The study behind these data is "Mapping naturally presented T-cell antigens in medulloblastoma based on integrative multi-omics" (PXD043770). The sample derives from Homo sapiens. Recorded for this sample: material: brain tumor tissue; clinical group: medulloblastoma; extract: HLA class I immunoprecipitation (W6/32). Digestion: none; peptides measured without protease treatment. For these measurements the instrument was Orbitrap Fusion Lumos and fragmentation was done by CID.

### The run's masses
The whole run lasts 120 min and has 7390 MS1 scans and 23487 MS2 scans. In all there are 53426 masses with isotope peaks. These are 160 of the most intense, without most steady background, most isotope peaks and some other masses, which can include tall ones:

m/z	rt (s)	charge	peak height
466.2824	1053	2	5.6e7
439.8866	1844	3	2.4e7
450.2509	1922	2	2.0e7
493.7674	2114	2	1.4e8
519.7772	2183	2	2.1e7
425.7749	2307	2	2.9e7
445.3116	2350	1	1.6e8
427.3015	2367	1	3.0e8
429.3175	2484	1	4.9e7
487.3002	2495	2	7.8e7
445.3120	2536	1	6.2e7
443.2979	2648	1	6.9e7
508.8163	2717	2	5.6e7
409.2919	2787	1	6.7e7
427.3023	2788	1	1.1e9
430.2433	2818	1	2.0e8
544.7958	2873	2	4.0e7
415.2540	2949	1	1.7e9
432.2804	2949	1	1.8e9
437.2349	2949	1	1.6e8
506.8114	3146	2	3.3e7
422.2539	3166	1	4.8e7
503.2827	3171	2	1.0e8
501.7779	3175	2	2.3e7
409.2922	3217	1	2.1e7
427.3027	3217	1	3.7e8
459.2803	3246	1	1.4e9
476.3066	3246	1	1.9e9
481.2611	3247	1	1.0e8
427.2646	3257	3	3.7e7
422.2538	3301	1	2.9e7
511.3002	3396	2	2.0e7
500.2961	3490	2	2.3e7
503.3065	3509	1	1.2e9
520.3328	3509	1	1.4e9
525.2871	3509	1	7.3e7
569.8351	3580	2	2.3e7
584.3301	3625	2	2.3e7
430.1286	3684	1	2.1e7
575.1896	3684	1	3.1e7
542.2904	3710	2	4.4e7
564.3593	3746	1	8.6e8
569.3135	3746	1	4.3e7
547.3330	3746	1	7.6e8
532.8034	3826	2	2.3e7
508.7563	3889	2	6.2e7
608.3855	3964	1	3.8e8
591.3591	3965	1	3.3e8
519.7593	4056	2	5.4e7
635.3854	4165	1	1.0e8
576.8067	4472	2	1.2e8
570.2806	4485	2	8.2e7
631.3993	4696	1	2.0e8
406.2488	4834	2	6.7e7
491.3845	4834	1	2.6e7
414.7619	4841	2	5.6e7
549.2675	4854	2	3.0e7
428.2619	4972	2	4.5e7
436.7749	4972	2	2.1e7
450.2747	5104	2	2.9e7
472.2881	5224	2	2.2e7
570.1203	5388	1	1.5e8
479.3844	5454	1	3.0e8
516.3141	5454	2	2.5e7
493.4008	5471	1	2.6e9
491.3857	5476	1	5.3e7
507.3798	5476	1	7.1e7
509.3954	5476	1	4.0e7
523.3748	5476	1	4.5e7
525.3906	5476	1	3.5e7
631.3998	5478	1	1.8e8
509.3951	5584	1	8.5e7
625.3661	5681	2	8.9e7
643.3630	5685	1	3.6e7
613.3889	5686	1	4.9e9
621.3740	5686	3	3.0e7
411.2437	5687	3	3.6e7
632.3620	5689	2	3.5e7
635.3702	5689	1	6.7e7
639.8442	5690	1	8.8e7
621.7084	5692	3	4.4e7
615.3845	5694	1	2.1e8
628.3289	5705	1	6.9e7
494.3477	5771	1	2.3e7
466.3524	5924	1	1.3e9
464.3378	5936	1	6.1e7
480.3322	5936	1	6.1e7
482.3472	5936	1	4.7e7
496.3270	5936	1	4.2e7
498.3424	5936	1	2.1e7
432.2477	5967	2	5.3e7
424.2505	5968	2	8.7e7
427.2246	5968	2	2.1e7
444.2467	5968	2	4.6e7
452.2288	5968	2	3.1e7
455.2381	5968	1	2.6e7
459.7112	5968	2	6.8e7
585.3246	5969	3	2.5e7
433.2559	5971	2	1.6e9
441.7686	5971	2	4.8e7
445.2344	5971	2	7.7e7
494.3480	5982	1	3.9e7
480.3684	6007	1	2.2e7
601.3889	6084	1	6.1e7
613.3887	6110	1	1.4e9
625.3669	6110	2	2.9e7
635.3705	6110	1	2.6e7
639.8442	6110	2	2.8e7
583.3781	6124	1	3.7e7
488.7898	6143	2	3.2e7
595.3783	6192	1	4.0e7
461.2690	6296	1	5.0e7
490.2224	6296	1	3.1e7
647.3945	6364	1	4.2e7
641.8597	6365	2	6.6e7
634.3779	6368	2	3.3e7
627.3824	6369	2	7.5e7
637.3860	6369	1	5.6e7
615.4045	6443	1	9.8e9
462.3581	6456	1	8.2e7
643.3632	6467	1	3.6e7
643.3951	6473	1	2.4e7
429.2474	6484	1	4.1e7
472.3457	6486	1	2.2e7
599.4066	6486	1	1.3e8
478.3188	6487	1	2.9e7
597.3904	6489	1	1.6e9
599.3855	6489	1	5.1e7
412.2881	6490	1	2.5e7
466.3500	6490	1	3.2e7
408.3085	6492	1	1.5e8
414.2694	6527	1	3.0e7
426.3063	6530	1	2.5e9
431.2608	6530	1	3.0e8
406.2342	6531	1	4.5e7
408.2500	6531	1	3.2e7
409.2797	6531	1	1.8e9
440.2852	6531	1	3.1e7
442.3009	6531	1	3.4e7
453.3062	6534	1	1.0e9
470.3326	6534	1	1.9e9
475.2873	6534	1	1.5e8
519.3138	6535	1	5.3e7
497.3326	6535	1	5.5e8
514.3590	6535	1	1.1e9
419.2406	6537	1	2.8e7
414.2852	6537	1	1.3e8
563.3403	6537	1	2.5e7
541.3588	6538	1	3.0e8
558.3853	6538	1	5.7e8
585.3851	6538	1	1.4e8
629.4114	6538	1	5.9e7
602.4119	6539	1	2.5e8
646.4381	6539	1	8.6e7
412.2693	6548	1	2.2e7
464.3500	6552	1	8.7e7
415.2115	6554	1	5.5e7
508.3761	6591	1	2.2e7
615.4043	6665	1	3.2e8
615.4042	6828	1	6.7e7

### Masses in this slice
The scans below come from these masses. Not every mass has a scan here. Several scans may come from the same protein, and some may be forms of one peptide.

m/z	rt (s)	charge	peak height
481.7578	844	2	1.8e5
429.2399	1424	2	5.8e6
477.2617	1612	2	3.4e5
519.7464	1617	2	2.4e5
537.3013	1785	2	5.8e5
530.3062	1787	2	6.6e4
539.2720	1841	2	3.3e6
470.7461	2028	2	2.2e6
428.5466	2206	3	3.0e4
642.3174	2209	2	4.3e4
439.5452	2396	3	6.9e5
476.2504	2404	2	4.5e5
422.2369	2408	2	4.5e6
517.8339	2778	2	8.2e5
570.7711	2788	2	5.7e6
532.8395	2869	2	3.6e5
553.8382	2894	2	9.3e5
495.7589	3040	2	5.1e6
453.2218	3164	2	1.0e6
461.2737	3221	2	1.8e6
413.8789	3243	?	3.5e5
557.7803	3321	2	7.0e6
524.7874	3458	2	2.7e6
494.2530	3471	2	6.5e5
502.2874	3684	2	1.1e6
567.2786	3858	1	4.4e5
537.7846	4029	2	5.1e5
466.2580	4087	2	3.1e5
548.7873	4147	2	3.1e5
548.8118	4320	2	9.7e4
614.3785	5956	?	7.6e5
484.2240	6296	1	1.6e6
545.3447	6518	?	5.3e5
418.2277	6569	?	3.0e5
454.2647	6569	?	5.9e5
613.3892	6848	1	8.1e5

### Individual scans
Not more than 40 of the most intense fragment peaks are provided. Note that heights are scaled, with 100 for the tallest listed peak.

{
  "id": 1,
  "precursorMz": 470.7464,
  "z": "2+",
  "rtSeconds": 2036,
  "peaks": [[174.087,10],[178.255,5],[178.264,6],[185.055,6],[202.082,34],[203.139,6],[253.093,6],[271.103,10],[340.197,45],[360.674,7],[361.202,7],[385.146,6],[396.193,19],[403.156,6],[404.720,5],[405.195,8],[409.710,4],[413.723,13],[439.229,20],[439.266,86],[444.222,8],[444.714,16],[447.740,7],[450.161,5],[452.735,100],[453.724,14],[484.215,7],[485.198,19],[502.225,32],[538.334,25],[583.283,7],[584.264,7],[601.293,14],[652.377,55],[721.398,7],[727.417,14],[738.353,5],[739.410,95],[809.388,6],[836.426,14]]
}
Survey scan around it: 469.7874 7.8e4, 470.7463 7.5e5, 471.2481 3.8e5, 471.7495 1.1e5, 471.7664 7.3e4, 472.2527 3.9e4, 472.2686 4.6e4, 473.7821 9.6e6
Peptide call: NSSNVVHAI
Conf.: confident
Interpreted peaks: 174.087 [a2] | 185.055 [b2-NH3] | 202.082 [b2] | 203.139 [y2] | 271.103 [b3-H2O] | 340.197 [y3] | 360.674 [b7-H2O²⁺] | 361.202 [y7-H2O²⁺] | 385.146 [b4-H2O] | 396.193 [b8-H2O²⁺] | 403.156 [b4] | 404.720 [y8-H2O²⁺] | 405.195 [b8²⁺] | 413.723 [y8²⁺] | 439.266 [y4] | 484.215 [b5-H2O] | 485.198 [b5-NH3] | 502.225 [b5] | 538.334 [y5] | 583.283 [b6-H2O] | 584.264 [b6-NH3] | 601.293 [b6] | 652.377 [y6] | 721.398 [y7-H2O] | 738.353 [b7] | 739.410 [y7] | 809.388 [b8]

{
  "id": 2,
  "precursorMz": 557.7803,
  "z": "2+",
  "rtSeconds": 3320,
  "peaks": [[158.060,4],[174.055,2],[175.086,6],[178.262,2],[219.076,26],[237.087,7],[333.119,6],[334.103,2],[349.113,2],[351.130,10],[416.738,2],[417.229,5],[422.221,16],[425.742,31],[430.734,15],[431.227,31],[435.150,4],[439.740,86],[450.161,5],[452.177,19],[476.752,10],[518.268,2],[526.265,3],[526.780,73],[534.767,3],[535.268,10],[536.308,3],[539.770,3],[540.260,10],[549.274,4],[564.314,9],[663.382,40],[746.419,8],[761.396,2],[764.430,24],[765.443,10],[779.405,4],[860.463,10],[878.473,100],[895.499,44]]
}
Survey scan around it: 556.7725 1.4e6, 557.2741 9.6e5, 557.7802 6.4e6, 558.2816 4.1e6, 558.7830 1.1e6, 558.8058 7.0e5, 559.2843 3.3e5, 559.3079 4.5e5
Peptide call: unknown

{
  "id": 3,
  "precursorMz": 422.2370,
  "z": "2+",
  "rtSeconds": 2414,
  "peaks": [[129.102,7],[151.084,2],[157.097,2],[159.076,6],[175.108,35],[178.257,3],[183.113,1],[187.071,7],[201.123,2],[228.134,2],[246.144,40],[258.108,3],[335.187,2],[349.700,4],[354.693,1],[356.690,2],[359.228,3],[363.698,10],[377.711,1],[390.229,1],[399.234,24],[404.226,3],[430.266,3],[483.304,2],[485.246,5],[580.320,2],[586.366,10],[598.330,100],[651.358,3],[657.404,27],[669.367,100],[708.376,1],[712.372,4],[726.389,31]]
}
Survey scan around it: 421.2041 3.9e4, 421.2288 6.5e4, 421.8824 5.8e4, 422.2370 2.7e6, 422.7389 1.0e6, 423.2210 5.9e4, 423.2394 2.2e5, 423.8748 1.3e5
Peptide call: DAARAIAGV
Conf.: confident
Interpreted peaks: 157.097 [y2-H2O] | 159.076 [a2] | 175.108 [y2] | 187.071 [b2] | 228.134 [y3-H2O] | 246.144 [y3] | 258.108 [b3] | 335.187 [b7²⁺] | 354.693 [b8-H2O²⁺] | 359.228 [y4] | 363.698 [b8²⁺] | 430.266 [y5] | 485.246 [b5] | 580.320 [b6-H2O] | 586.366 [y6] | 598.330 [b6] | 651.358 [b7-H2O] | 657.404 [y7] | 669.367 [b7] | 708.376 [b8-H2O] | 726.389 [b8]

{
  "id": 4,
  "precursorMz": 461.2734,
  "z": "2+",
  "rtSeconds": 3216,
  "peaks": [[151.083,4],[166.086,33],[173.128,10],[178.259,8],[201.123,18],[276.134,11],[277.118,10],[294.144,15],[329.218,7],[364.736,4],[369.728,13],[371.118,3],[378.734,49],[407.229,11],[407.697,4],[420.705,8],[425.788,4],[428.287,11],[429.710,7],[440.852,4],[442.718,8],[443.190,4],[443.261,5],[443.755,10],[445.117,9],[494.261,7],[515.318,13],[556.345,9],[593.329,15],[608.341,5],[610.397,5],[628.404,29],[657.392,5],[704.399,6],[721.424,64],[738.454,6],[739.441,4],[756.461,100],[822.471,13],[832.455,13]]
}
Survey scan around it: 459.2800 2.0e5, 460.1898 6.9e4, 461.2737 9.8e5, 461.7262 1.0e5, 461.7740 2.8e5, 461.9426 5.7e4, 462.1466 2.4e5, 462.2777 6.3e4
Peptide call: VTKVSIQF
Conf.: confident
Interpreted peaks: 166.086 [y1] | 173.128 [a2] | 201.123 [b2] | 276.134 [y2-H2O] | 277.118 [y2-NH3] | 294.144 [y2] | 329.218 [b3] | 369.728 [b7-H2O²⁺] | 378.734 [b7²⁺] | 407.229 [y3] | 428.287 [b4] | 494.261 [y4] | 515.318 [b5] | 593.329 [y5] | 610.397 [b6-H2O] | 628.404 [b6] | 704.399 [y6-NH3] | 721.424 [y6] | 738.454 [b7-H2O] | 739.441 [b7-NH3] | 756.461 [b7] | 822.471 [y7]

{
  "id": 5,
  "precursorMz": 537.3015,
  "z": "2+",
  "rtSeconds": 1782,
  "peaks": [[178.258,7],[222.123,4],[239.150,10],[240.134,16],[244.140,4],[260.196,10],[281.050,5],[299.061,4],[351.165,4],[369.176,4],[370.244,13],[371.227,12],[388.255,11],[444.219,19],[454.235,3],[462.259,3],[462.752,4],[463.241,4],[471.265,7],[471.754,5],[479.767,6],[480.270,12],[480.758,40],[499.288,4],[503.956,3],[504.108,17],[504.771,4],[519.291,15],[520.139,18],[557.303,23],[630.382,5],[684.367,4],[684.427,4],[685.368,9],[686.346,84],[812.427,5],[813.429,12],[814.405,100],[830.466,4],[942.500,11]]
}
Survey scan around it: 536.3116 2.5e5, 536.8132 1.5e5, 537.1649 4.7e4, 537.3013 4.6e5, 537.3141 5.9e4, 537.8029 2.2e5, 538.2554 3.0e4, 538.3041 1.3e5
Peptide call: SRAELEQKI
Conf.: confident
Interpreted peaks: 244.140 [b2] | 260.196 [y2] | 370.244 [y3-H2O] | 371.227 [y3-NH3] | 388.255 [y3] | 444.219 [b4] | 462.752 [b8-H2O²⁺] | 463.241 [b8-NH3²⁺] | 471.754 [b8²⁺] | 499.288 [y4-H2O] | 557.303 [b5] | 630.382 [y5] | 686.346 [b6] | 813.429 [y7-NH3] | 814.405 [b7] | 830.466 [y7] | 942.500 [b8]

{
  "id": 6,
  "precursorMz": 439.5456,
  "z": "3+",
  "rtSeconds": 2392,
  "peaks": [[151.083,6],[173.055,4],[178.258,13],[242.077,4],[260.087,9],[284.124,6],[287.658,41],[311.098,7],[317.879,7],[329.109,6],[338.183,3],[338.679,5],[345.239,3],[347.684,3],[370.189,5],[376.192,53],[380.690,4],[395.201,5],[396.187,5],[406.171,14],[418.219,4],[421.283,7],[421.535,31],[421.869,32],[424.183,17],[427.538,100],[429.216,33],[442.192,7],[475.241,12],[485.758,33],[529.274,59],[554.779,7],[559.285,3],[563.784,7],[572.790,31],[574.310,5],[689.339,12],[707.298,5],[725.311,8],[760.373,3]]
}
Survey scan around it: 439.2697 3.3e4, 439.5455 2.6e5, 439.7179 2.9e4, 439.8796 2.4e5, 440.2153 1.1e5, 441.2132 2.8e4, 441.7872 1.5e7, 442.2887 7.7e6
Peptide call: DGSSLPADVHRY
Conf.: confident
Interpreted peaks: 173.055 [b2] | 242.077 [b3-H2O] | 260.087 [b3] | 284.124 [int. PAD] | 287.658 [y4²⁺] | 329.109 [b4-H2O] | 338.183 [y2] | 380.690 [y6²⁺] | 429.216 [y7²⁺] | 442.192 [b5-H2O] | 475.241 [y3] | 485.758 [y8²⁺] | 529.274 [y9²⁺] | 563.784 [y10-H2O²⁺] | 572.790 [y10²⁺] | 574.310 [y4] | 689.339 [y5] | 725.311 [b8-H2O] | 760.373 [y6]

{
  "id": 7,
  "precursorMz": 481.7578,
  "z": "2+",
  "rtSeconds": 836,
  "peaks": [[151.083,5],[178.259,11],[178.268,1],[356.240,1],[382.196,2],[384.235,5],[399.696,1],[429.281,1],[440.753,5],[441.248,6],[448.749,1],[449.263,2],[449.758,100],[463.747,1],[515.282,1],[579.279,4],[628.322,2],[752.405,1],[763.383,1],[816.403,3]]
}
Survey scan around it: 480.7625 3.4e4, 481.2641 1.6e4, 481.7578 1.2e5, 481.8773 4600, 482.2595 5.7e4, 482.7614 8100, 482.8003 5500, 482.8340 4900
Peptide call: RGAVPM[Oxidation]STK
Conf.: probable
Interpreted peaks: 356.240 [a4] | 384.235 [b4] | 399.696 [b8-H2O²⁺] | 449.758 [precursor-CH4SO²⁺] | 515.282 [y5-CH4SO] | 579.279 [y5] | 628.322 [b6] | 752.405 [b8-CH4SO] | 816.403 [b8]

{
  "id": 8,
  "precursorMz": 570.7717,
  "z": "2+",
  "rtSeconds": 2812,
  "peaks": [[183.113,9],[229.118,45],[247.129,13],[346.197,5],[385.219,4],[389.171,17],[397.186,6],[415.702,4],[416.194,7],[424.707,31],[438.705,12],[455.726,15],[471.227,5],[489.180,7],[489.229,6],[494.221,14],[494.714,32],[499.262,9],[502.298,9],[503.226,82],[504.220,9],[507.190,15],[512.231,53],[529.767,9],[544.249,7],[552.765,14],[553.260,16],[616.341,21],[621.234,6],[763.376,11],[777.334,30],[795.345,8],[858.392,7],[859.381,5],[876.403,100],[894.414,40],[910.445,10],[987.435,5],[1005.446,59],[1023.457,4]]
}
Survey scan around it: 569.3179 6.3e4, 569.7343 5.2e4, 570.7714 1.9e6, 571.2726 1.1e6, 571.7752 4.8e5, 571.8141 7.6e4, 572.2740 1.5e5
Peptide call: ETFM[Oxidation]NRVEV
Conf.: confident
Interpreted peaks: 229.118 [y2-H2O] | 247.129 [y2] | 346.197 [y3] | 385.219 [int. RVE] | 389.171 [b6-H2O²⁺] | 438.705 [b7-H2O²⁺] | 455.726 [y7²⁺] | 499.262 [int. NRVE] | 502.298 [y4] | 503.226 [b8-H2O²⁺] | 507.190 [b4-H2O] | 512.231 [b8²⁺] | 616.341 [y5] | 621.234 [b5-H2O] | 763.376 [y6] | 777.334 [b6-H2O] | 795.345 [b6] | 876.403 [b7-H2O] | 894.414 [b7] | 910.445 [y7] | 1005.446 [b8-H2O] | 1023.457 [b8]

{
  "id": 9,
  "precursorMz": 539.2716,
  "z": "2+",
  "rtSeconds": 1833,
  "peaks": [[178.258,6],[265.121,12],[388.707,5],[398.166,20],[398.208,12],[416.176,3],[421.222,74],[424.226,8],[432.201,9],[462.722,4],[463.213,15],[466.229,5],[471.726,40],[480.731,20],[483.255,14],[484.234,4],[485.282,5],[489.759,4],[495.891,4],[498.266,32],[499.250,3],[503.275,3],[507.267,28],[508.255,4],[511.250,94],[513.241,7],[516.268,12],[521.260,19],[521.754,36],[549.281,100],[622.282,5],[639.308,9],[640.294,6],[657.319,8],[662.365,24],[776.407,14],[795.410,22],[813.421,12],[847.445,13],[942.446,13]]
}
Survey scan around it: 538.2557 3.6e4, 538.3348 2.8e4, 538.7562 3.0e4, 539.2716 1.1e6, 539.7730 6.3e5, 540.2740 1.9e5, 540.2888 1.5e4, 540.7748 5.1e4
Peptide call: ETANIQRM[Oxidation]V
Conf.: confident
Interpreted peaks: 265.121 [y2] | 388.707 [y6²⁺] | 398.166 [b4-H2O] | 398.208 [b7-H2O²⁺] | 416.176 [b4] | 421.222 [y3] | 424.226 [y7²⁺] | 432.201 [int. QRM[Oxidation]] | 471.726 [b8-H2O²⁺] | 480.731 [b8²⁺] | 485.282 [y4-CH4SO] | 511.250 [b5-H2O] | 549.281 [y4] | 639.308 [b6-H2O] | 640.294 [b6-NH3] | 657.319 [b6] | 662.365 [y5] | 776.407 [y6] | 795.410 [b7-H2O] | 813.421 [b7] | 847.445 [y7] | 942.446 [b8-H2O]

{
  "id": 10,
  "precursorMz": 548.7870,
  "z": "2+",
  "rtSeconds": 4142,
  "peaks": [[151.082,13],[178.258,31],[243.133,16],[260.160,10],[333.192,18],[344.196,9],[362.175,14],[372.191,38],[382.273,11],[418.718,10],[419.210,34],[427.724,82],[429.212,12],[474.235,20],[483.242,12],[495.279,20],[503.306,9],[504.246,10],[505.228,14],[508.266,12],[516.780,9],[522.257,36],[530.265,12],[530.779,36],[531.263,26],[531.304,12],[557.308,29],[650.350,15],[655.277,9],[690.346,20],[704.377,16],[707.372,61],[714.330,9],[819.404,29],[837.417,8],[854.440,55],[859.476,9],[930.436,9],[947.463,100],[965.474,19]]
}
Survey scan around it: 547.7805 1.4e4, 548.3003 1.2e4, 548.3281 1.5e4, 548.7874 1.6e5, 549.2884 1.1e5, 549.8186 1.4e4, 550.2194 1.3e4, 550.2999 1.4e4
Peptide call: ELFGKFDQI
Conf.: confident
Interpreted peaks: 243.133 [b2] | 260.160 [y2] | 333.192 [int. FGK] | 372.191 [b3-H2O] | 418.718 [y7-H2O²⁺] | 419.210 [b7²⁺] | 427.724 [y7²⁺] | 429.212 [b4-H2O] | 474.235 [b8-H2O²⁺] | 483.242 [b8²⁺] | 504.246 [y4-H2O] | 505.228 [y4-NH3] | 522.257 [y4] | 557.308 [b5-H2O] | 650.350 [y5] | 690.346 [y6-NH3] | 704.377 [b6-H2O] | 707.372 [y6] | 819.404 [b7-H2O] | 837.417 [b7] | 854.440 [y7] | 947.463 [b8-H2O] | 965.474 [b8]

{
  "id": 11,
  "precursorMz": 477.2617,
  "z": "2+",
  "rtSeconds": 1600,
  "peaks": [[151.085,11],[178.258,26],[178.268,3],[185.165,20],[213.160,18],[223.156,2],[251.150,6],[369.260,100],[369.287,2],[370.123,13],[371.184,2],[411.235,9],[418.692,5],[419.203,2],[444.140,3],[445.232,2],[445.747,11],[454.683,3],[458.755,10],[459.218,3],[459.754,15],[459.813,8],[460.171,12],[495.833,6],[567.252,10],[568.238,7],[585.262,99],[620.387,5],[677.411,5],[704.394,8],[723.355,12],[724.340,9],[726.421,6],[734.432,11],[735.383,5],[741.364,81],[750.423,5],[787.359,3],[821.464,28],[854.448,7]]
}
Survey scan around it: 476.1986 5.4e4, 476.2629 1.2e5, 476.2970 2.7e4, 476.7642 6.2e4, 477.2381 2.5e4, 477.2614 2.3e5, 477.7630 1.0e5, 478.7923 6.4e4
Peptide call: VLRPPGGGSN
Conf.: confident
Interpreted peaks: 185.165 [a2] | 213.160 [b2] | 369.260 [b3] | 371.184 [y8²⁺] | 411.235 [b9²⁺] | 567.252 [y7-H2O] | 568.238 [y7-NH3] | 585.262 [y7] | 620.387 [b6] | 677.411 [b7] | 723.355 [y8-H2O] | 724.340 [y8-NH3] | 734.432 [b8] | 741.364 [y8] | 821.464 [b9] | 854.448 [y9]

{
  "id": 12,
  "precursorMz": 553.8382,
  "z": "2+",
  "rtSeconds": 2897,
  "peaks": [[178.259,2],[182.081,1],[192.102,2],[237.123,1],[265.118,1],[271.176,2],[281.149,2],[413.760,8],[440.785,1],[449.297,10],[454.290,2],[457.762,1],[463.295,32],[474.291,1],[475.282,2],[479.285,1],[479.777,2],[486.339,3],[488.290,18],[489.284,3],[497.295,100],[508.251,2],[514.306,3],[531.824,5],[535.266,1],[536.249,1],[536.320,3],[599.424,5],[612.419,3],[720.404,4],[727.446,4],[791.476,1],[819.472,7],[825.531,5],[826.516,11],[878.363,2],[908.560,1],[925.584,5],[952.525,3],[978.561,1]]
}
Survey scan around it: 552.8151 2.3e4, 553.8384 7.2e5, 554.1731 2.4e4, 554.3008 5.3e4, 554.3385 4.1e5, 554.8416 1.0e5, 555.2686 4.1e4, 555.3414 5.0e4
Peptide call: YTSRIVVRL
Conf.: confident
Interpreted peaks: 237.123 [a2] | 265.118 [b2] | 271.176 [y2-NH3] | 479.285 [b8-H2O²⁺] | 479.777 [b8-NH3²⁺] | 486.339 [y4] | 488.290 [b8²⁺] | 508.251 [b4] | 599.424 [y5] | 720.404 [b6] | 791.476 [a7] | 819.472 [b7] | 825.531 [y7-NH3]
Likely interfering peptide: KTRIIDVVY (2+, m/z 553.83): 182.081 [y1] | 281.149 [y2] | 612.419 [b5] | 727.446 [b6] | 826.516 [b7] | 925.584 [b8] | 978.561 [y8]

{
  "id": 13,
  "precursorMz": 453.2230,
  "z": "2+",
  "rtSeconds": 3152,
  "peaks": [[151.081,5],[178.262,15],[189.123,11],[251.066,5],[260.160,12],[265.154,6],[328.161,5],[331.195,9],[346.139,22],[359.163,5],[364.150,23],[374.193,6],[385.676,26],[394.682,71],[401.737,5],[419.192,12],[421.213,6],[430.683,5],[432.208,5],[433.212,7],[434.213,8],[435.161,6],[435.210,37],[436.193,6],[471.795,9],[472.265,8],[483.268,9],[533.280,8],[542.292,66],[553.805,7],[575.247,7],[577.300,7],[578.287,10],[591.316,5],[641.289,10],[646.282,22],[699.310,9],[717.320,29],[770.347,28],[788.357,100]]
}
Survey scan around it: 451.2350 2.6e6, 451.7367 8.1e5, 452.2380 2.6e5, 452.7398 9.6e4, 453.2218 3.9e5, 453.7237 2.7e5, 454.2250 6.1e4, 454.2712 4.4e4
Peptide call: ESFPGGAAAV
Conf.: confident
Interpreted peaks: 189.123 [y2] | 260.160 [y3] | 331.195 [y4] | 346.139 [b3-H2O] | 364.150 [b3] | 542.292 [y7] | 575.247 [b6] | 646.282 [b7] | 699.310 [b8-H2O] | 717.320 [b8] | 770.347 [b9-H2O] | 788.357 [b9]

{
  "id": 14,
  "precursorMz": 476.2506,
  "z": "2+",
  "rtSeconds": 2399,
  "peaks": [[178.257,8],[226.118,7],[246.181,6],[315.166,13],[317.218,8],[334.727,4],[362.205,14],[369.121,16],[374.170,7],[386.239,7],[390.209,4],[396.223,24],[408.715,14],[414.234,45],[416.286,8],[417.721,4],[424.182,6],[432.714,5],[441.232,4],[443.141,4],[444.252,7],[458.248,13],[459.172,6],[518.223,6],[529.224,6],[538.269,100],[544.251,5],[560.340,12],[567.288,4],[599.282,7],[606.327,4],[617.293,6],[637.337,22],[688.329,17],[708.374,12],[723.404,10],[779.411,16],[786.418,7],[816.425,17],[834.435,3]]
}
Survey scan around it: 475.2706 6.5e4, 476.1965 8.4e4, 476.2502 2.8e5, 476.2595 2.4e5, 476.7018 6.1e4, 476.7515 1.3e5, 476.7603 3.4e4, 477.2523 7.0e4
Peptide call: ATAAVPKM[Oxidation]F
Conf.: confident
Interpreted peaks: 226.118 [b3-H2O] | 315.166 [b4] | 386.239 [a5] | 390.209 [y7²⁺] | 396.223 [b5-H2O] | 414.234 [b5] | 444.252 [precursor-CH4SO²⁺] | 538.269 [y4] | 637.337 [y5] | 708.374 [y6] | 779.411 [y7] | 786.418 [b8]
Likely interfering peptide: EVYGSVAKV (2+, m/z 476.26): 246.181 [y2] | 317.218 [y3] | 416.286 [y4] | 560.340 [y6] | 723.404 [y7] | 834.435 [b8]

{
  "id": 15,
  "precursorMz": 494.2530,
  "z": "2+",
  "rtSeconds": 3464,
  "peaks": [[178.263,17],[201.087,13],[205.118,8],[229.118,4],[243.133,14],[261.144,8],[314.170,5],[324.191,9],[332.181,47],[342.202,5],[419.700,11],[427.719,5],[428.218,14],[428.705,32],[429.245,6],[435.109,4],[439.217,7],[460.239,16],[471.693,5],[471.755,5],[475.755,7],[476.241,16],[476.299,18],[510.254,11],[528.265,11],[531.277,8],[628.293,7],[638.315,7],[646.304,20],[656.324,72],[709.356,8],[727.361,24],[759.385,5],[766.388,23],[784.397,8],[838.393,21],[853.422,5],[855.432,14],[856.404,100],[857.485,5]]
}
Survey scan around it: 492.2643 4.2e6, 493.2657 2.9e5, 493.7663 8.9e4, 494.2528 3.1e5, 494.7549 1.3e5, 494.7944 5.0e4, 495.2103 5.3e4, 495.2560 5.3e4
Peptide call: EVIDAQAEL
Conf.: confident
Interpreted peaks: 201.087 [int. AE] | 229.118 [b2] | 243.133 [y2-H2O] | 261.144 [y2] | 314.170 [y3-H2O] | 324.191 [b3-H2O] | 332.181 [y3] | 342.202 [b3] | 439.217 [b4-H2O] | 460.239 [y4] | 510.254 [b5-H2O] | 528.265 [b5] | 531.277 [y5] | 628.293 [y6-H2O] | 638.315 [b6-H2O] | 646.304 [y6] | 656.324 [b6] | 709.356 [b7-H2O] | 727.361 [b7] | 759.385 [y7] | 838.393 [b8-H2O] | 856.404 [b8]

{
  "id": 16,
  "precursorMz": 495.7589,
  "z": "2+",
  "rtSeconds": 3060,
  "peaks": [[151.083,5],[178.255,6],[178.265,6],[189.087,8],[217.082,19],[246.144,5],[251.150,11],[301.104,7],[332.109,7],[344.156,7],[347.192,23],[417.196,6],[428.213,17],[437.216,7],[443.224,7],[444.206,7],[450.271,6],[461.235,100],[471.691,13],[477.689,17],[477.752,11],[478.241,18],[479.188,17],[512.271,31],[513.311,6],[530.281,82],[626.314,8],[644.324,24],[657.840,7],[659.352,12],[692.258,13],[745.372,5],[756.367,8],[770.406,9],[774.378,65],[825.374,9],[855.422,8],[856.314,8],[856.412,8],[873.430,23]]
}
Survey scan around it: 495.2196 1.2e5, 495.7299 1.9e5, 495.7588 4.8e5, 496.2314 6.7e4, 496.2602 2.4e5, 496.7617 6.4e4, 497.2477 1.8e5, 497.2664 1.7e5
Peptide call: TTVDINTQV
Conf.: confident
Interpreted peaks: 246.144 [y2] | 344.156 [int. NTQ] | 347.192 [y3] | 417.196 [b4] | 443.224 [y4-H2O] | 444.206 [y4-NH3] | 461.235 [y4] | 512.271 [b5-H2O] | 530.281 [b5] | 626.314 [b6-H2O] | 644.324 [b6] | 745.372 [b7] | 770.406 [y7-H2O] | 855.422 [b8-H2O] | 873.430 [b8]
Likely interfering peptide: SEDGSLHVF (2+, m/z 495.73): 217.082 [b2] | 332.109 [b3] | 659.352 [y6] | 774.378 [y7] | 825.374 [b8]

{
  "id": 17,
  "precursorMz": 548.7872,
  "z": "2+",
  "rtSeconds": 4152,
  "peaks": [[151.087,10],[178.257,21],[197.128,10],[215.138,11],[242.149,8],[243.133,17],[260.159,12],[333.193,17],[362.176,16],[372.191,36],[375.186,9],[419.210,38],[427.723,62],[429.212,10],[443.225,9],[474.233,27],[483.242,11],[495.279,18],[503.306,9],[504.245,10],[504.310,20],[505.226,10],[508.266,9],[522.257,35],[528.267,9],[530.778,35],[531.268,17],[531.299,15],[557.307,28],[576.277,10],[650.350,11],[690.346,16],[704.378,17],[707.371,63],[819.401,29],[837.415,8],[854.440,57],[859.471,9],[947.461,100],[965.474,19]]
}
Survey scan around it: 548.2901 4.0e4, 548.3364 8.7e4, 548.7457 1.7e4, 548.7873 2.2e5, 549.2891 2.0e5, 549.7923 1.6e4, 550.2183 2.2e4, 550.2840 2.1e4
Same precursor as scan 10 and at about the same time. Shared peaks include that scan's b8, b8²⁺, y2, y4, y5, y6, y7 and y7²⁺.
Peptide call: ELFGKFDQI
Conf.: confident
Interpreted peaks: 215.138 [a2] | 242.149 [y2-H2O] | 243.133 [b2] | 260.159 [y2] | 333.193 [int. FGK] | 372.191 [b3-H2O] | 375.186 [y3] | 419.210 [b7²⁺] | 427.723 [y7²⁺] | 429.212 [b4-H2O] | 474.233 [b8-H2O²⁺] | 483.242 [b8²⁺] | 504.245 [y4-H2O] | 505.226 [y4-NH3] | 522.257 [y4] | 557.307 [b5-H2O] | 650.350 [y5] | 690.346 [y6-NH3] | 704.378 [b6-H2O] | 707.371 [y6] | 819.401 [b7-H2O] | 837.415 [b7] | 854.440 [y7] | 947.461 [b8-H2O] | 965.474 [b8]

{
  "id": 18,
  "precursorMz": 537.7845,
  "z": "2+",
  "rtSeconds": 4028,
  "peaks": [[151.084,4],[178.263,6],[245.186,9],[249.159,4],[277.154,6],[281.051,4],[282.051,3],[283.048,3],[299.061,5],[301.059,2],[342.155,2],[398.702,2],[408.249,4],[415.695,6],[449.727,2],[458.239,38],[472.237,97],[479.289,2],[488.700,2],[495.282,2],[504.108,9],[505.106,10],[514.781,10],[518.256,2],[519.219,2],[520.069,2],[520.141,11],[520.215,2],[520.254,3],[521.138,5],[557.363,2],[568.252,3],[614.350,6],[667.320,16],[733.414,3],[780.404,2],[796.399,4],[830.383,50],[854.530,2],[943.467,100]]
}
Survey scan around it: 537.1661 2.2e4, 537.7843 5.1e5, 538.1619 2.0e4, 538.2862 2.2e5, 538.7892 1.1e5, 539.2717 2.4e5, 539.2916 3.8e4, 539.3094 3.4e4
Peptide call: FGHPEVYIL
Conf.: confident
Interpreted peaks: 245.186 [y2] | 249.159 [int. YI-CO] | 277.154 [int. YI] | 342.155 [b3] | 408.249 [y3] | 415.695 [b7²⁺] | 472.237 [b8²⁺] | 568.252 [b5] | 667.320 [b6] | 733.414 [y6] | 830.383 [b7] | 943.467 [b8]

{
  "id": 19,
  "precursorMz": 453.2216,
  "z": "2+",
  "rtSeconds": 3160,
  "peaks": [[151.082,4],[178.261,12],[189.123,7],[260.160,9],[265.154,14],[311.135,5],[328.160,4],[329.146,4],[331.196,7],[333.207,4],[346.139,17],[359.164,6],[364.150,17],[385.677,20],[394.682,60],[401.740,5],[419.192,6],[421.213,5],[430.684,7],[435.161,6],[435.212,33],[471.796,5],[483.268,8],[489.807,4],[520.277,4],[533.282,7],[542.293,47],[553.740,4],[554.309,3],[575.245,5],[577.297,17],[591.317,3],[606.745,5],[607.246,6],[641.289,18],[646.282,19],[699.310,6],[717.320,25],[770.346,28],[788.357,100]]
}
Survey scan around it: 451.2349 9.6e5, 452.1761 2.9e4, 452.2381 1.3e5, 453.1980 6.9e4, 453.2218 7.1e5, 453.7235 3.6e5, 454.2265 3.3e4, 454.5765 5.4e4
Same precursor as scan 13 and at about the same time. The peaks in common include that scan's b6, b7, b8, b9, y2, y3, y4 and y7.
Peptide call: ESFPGGAAAV
Conf.: confident
Interpreted peaks: 189.123 [y2] | 260.160 [y3] | 331.196 [y4] | 346.139 [b3-H2O] | 364.150 [b3] | 542.293 [y7] | 575.245 [b6] | 646.282 [b7] | 699.310 [b8-H2O] | 717.320 [b8] | 770.346 [b9-H2O] | 788.357 [b9]

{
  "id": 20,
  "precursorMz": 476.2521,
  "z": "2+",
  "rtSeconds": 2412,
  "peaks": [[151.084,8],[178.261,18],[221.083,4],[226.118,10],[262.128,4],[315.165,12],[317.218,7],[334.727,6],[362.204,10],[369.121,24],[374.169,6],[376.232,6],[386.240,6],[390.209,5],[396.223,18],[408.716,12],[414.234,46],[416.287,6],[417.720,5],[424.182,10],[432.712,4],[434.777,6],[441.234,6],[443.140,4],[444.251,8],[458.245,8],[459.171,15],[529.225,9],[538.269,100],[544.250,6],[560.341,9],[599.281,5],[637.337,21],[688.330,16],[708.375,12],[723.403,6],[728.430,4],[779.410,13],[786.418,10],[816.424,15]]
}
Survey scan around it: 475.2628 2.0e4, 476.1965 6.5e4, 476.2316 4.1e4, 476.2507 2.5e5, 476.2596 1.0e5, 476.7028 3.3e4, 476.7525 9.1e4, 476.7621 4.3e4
Same precursor as scan 14 and at about the same time. Recurring here: scan 14's b4, b5, b8, y4, y5, y6, y7 and y7²⁺.
Peptide call: ATAAVPKM[Oxidation]F
Conf.: confident
Interpreted peaks: 226.118 [b3-H2O] | 315.165 [b4] | 386.240 [a5] | 390.209 [y7²⁺] | 396.223 [b5-H2O] | 414.234 [b5] | 444.251 [precursor-CH4SO²⁺] | 538.269 [y4] | 637.337 [y5] | 708.375 [y6] | 779.410 [y7] | 786.418 [b8]
Likely interfering peptide: EVYGSVAKV (2+, m/z 476.26): 317.218 [y3] | 416.287 [y4] | 560.341 [y6] | 723.403 [y7]

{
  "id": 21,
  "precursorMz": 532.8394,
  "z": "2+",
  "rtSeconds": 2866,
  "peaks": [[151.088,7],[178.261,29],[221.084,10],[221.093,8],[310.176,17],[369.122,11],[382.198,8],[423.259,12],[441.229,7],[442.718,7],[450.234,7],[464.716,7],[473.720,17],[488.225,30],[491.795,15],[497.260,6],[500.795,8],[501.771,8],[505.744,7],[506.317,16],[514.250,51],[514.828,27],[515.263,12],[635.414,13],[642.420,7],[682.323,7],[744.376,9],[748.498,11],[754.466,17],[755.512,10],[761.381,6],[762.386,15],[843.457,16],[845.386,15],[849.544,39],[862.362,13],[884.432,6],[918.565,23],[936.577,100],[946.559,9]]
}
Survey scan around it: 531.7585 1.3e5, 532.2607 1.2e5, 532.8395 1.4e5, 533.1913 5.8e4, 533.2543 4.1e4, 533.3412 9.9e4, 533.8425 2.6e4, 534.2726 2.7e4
Peptide call: KSSLLLLYK
Conf.: confident
Interpreted peaks: 310.176 [y2] | 423.259 [y3] | 642.420 [b6] | 849.544 [y7] | 918.565 [b8] | 936.577 [y8]

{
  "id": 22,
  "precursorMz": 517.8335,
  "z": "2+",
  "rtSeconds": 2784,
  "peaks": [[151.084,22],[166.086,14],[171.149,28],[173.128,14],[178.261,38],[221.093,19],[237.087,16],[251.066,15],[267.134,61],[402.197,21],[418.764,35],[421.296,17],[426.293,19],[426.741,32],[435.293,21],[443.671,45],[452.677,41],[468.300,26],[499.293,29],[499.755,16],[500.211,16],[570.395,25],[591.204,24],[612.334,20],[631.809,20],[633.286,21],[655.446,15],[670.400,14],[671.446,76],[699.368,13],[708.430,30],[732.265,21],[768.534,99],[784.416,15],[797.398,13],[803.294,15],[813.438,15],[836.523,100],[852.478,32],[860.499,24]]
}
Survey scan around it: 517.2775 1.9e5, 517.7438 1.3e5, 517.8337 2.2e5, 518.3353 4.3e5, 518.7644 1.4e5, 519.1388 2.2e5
Peptide call: VVKKSLITF
Conf.: confident
Interpreted peaks: 166.086 [y1] | 171.149 [a2] | 267.134 [y2] | 418.764 [y7²⁺] | 426.293 [b8-H2O²⁺] | 435.293 [b8²⁺] | 468.300 [y8²⁺] | 655.446 [b6] | 708.430 [y6] | 768.534 [b7] | 836.523 [y7]

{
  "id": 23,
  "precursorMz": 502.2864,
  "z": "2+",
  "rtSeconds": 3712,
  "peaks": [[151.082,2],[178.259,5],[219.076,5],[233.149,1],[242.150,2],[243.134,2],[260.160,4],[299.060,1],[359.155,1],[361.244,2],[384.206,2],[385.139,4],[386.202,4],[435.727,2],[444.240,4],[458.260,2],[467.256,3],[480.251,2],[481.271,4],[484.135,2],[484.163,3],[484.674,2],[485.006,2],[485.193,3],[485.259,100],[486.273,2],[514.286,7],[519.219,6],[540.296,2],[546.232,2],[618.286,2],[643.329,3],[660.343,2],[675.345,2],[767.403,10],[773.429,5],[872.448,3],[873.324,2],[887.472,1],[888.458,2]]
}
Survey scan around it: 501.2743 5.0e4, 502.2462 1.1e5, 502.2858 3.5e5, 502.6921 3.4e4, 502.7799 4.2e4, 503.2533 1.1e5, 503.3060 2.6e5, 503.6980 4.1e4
Peptide call: unidentified

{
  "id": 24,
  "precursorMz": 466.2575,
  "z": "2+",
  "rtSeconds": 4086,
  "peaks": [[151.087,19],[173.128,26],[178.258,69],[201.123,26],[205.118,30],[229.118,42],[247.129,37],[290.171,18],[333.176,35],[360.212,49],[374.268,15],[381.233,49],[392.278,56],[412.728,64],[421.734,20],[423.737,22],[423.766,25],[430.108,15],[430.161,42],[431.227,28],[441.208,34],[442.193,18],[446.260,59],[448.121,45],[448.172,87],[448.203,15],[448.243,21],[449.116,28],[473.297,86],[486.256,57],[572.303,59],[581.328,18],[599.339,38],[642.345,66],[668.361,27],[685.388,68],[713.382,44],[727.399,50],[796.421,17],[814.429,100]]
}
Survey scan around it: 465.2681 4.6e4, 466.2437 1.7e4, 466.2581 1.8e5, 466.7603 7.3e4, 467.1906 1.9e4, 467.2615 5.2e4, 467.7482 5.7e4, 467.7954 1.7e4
Peptide call: TVADVLQSV
Conf.: probable
Other candidates: EVGTVLSQV, unlikely
Interpreted peaks under the best match: 173.128 [a2] | 201.123 [b2] | 205.118 [y2] | 333.176 [y3] | 446.260 [y4] | 486.256 [b5] | 581.328 [b6-H2O] | 599.339 [b6] | 642.345 [y6-H2O] | 713.382 [y7-H2O] | 727.399 [b7] | 796.421 [b8-H2O] | 814.429 [b8]

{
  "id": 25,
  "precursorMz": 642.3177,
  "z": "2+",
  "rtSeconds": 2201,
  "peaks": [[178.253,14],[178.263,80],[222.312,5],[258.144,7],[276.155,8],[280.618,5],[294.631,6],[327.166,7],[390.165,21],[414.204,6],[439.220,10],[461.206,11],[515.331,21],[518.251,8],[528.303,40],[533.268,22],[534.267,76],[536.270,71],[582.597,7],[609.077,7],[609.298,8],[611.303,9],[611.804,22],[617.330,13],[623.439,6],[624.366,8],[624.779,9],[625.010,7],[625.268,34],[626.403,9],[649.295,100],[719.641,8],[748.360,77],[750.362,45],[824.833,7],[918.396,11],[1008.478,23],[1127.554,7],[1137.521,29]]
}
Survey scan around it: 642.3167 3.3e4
Peptide call: RVYDDVPYEK
Conf.: confident
Interpreted peaks: 258.144 [y2-H2O] | 276.155 [y2] | 390.165 [int. PYE] | 414.204 [b7-H2O²⁺] | 439.220 [y3] | 534.267 [b4] | 536.270 [y4] | 617.330 [y5-H2O] | 649.295 [b5] | 748.360 [b6] | 750.362 [y6] | 1008.478 [b8] | 1137.521 [b9]

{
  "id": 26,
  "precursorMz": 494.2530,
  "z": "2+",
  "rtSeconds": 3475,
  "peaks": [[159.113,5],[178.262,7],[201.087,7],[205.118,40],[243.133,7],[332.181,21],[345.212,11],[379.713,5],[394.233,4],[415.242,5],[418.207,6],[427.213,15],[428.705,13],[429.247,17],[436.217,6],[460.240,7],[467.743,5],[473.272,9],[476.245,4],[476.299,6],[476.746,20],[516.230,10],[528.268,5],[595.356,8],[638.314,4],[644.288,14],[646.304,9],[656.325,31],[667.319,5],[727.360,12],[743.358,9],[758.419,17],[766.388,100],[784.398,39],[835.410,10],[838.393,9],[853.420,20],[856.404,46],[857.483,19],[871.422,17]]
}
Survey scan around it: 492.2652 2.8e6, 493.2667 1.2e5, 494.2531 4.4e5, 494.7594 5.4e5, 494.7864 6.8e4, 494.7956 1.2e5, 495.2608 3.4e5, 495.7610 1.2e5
Same precursor as scan 15 and at about the same time. Recurring here: that scan's b5, b6, b7, b8, y3, y4 and y6.
Peptide call: EVIDAQAEL
Conf.: confident
Interpreted peaks: 243.133 [y2-H2O] | 332.181 [y3] | 460.240 [y4] | 528.268 [b5] | 638.314 [b6-H2O] | 646.304 [y6] | 656.325 [b6] | 727.360 [b7] | 838.393 [b8-H2O] | 856.404 [b8]
Likely interfering peptide: DASEIQVQV (2+, m/z 494.75): 345.212 [y3] | 473.272 [y4] | 516.230 [b5] | 644.288 [b6] | 743.358 [b7]

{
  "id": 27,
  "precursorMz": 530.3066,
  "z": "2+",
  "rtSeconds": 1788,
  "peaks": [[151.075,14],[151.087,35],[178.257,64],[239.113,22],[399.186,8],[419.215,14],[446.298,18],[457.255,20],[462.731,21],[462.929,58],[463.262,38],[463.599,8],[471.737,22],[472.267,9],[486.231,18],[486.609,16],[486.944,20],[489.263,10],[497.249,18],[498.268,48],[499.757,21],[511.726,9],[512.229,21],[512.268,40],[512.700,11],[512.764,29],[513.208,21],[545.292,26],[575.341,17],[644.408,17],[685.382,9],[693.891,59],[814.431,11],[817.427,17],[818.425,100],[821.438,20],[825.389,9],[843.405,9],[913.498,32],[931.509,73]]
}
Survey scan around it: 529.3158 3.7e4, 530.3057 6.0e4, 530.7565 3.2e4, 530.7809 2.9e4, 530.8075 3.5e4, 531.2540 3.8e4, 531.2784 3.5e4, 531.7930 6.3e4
Peptide call: KINEEISVK
Conf.: confident
Interpreted peaks: 446.298 [y4] | 457.255 [b8²⁺] | 575.341 [y5] | 814.431 [b7] | 818.425 [y7] | 913.498 [b8] | 931.509 [y8]

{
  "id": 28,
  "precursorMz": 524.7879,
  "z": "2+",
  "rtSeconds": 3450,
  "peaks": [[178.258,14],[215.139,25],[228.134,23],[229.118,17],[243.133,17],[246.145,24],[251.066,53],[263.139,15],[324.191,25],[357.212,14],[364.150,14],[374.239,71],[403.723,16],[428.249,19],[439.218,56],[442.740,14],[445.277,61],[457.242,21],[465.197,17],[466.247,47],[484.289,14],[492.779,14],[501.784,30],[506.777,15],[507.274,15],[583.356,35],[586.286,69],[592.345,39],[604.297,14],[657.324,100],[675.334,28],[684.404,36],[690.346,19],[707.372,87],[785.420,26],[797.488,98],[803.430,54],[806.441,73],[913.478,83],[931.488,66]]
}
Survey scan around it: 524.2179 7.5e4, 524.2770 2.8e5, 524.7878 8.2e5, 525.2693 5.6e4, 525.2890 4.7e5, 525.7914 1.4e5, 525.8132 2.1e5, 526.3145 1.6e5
Peptide call: EIVDFAKQV
Conf.: confident
Interpreted peaks: 215.139 [a2] | 228.134 [y2-H2O] | 229.118 [y2-NH3] | 243.133 [b2] | 246.145 [y2] | 324.191 [b3-H2O] | 357.212 [y3-NH3] | 374.239 [y3] | 403.723 [y7²⁺] | 428.249 [y4-NH3] | 439.218 [b4-H2O] | 445.277 [y4] | 457.242 [b8-H2O²⁺] | 466.247 [b8²⁺] | 586.286 [b5-H2O] | 592.345 [y5] | 604.297 [b5] | 657.324 [b6-H2O] | 675.334 [b6] | 690.346 [y6-NH3] | 707.372 [y6] | 785.420 [b7-H2O] | 803.430 [b7] | 806.441 [y7] | 913.478 [b8-H2O] | 931.488 [b8]

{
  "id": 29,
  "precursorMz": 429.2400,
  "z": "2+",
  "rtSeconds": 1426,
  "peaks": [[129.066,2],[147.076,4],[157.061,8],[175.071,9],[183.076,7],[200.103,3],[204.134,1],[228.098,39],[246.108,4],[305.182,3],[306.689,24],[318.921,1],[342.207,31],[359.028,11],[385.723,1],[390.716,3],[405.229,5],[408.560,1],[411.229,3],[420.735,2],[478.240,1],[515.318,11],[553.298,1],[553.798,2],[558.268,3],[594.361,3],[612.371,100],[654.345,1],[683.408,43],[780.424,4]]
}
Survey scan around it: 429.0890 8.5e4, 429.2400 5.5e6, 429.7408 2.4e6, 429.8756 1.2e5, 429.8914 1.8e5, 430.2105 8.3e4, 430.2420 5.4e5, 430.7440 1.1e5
Peptide call: SSAPPLTGK
Conf.: confident
Interpreted peaks: 147.076 [a2] | 157.061 [b2-H2O] | 175.071 [b2] | 204.134 [y2] | 228.098 [b3-H2O] | 246.108 [b3] | 305.182 [y3] | 306.689 [y6²⁺] | 342.207 [y7²⁺] | 385.723 [y8²⁺] | 515.318 [y5] | 553.298 [b6] | 594.361 [y6-H2O] | 612.371 [y6] | 654.345 [b7] | 683.408 [y7]

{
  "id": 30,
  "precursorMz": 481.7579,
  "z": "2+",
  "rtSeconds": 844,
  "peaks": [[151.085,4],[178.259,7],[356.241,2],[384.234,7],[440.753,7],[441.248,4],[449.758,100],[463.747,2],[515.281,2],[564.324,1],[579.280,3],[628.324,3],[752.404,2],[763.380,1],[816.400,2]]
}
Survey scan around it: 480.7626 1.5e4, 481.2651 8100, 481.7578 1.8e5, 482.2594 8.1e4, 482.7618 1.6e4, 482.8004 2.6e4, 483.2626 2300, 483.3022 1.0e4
Same precursor as scan 7 and at about the same time. Recurring here: scan 7's b4, b6, b8 and y5.
Peptide call: RGAVPM[Oxidation]STK
Conf.: probable
Interpreted peaks: 356.241 [a4] | 384.234 [b4] | 449.758 [precursor-CH4SO²⁺] | 515.281 [y5-CH4SO] | 564.324 [b6-CH4SO] | 579.280 [y5] | 628.324 [b6] | 752.404 [b8-CH4SO] | 816.400 [b8]

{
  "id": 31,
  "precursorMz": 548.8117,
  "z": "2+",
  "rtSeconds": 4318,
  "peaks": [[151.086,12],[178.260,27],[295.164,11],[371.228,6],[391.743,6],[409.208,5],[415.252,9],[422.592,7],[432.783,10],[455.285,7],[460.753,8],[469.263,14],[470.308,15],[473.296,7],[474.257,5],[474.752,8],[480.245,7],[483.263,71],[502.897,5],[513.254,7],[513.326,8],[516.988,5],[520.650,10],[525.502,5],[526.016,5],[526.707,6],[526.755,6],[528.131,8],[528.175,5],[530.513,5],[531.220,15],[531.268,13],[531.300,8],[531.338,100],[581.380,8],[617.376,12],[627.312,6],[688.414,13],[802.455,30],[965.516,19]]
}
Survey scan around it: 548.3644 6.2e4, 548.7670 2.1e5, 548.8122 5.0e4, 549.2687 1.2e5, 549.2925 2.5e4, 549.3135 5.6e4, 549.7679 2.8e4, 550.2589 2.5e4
Peptide call: RSIIFANYI
Conf.: confident
Interpreted peaks: 295.164 [y2] | 409.208 [y3] | 470.308 [b4] | 474.257 [b8-H2O²⁺] | 474.752 [b8-NH3²⁺] | 480.245 [y4] | 483.263 [b8²⁺] | 617.376 [b5] | 627.312 [y5] | 688.414 [b6] | 802.455 [b7] | 965.516 [b8]

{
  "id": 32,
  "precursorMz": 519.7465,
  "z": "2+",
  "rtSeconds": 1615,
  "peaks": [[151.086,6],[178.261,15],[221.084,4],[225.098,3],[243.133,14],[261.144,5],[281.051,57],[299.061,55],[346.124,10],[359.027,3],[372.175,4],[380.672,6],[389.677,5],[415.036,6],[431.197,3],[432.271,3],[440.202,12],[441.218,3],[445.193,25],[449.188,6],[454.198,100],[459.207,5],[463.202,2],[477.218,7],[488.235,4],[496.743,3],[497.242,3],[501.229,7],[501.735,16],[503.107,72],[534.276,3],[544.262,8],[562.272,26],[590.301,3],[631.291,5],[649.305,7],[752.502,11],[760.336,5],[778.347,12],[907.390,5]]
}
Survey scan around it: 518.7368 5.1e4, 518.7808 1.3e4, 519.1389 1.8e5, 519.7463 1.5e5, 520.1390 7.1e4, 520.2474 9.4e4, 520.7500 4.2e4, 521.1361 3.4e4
Peptide call: HSSHISEEL
Conf.: confident
Interpreted peaks: 225.098 [b2] | 243.133 [y2-H2O] | 261.144 [y2] | 346.124 [int. SEE] | 372.175 [y3-H2O] | 380.672 [b7-H2O²⁺] | 389.677 [b7²⁺] | 445.193 [b8-H2O²⁺] | 449.188 [b4] | 454.198 [b8²⁺] | 459.207 [y4-H2O] | 477.218 [y4] | 534.276 [a5] | 544.262 [b5-H2O] | 562.272 [b5] | 590.301 [y5] | 631.291 [b6-H2O] | 649.305 [b6] | 760.336 [b7-H2O] | 778.347 [b7] | 907.390 [b8]

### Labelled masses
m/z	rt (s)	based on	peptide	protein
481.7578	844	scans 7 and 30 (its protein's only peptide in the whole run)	RGAVPM[Oxidation]STK	HCFC1R1 (rests on one peptide)
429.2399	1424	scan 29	SSAPPLTGK	PATZ1
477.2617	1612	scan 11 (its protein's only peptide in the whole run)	VLRPPGGGSN	JPT1 (rests on one peptide)
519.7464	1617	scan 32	HSSHISEEL	PARVB
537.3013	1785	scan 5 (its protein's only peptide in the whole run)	SRAELEQKI	FCHSD2 (rests on one peptide)
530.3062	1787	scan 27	KINEEISVK	HNRNPUL1
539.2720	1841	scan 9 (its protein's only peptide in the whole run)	ETANIQRM[Oxidation]V	SYNPO2 (rests on one peptide)
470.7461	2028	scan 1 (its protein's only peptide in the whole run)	NSSNVVHAI	ZBED6 (rests on one peptide)
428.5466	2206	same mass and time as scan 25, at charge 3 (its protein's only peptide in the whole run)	RVYDDVPYEK	AFAP1L1 (rests on one peptide)
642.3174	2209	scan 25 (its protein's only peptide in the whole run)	RVYDDVPYEK	AFAP1L1 (rests on one peptide)
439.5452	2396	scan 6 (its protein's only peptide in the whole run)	DGSSLPADVHRY	CLPTM1L (rests on one peptide)
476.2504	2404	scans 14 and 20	ATAAVPKM[Oxidation]F	KIF26A
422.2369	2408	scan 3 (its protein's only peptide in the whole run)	DAARAIAGV	EIF3G (rests on one peptide)
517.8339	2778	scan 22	VVKKSLITF	PARVB
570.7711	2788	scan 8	ETFM[Oxidation]NRVEV	MORF4L1
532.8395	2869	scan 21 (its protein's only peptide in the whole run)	KSSLLLLYK	KCNE4 (rests on one peptide)
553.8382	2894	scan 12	YTSRIVVRL	PATZ1
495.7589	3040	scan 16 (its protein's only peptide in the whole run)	TTVDINTQV	MDC1 (rests on one peptide)
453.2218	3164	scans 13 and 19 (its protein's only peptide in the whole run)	ESFPGGAAAV	INSM2 (rests on one peptide)
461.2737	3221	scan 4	VTKVSIQF	PIGT
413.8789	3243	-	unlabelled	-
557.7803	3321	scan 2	unlabelled	-
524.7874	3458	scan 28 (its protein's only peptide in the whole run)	EIVDFAKQV	NR1H2 (rests on one peptide)
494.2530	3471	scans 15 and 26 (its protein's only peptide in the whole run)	EVIDAQAEL	BTBD3 (rests on one peptide)
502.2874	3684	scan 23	unlabelled	-
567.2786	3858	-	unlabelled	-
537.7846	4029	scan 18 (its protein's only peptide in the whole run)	FGHPEVYIL	MT-CO1 (rests on one peptide)
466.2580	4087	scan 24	TVADVLQSV	KIF26A
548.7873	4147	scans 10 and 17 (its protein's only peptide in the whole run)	ELFGKFDQI	ADCY7 (or a close relative) (rests on one peptide)
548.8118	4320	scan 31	RSIIFANYI	RRAGA (or a close relative)
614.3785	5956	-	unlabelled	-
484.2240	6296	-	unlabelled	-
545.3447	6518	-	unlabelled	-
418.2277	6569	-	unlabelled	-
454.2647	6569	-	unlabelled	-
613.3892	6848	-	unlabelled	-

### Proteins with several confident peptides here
- Scans 12 and 29: 2 peptides of POZ-, AT hook-, and zinc finger-containing protein 1 (PATZ1, Q9HBE1). These scans cover residues 122-130 and 256-264 of its 687 residues.
- Scans 14, 20 and 24: 2 peptides of Kinesin-like protein KIF26A (KIF26A, Q9ULI4). These scans cover residues 422-430 and 449-457 of its 1882 residues.
- Scans 22 and 32: 2 peptides of Beta-parvin (PARVB, Q9HBI1). These scans cover residues 218-226 and 255-263 of its 364 residues.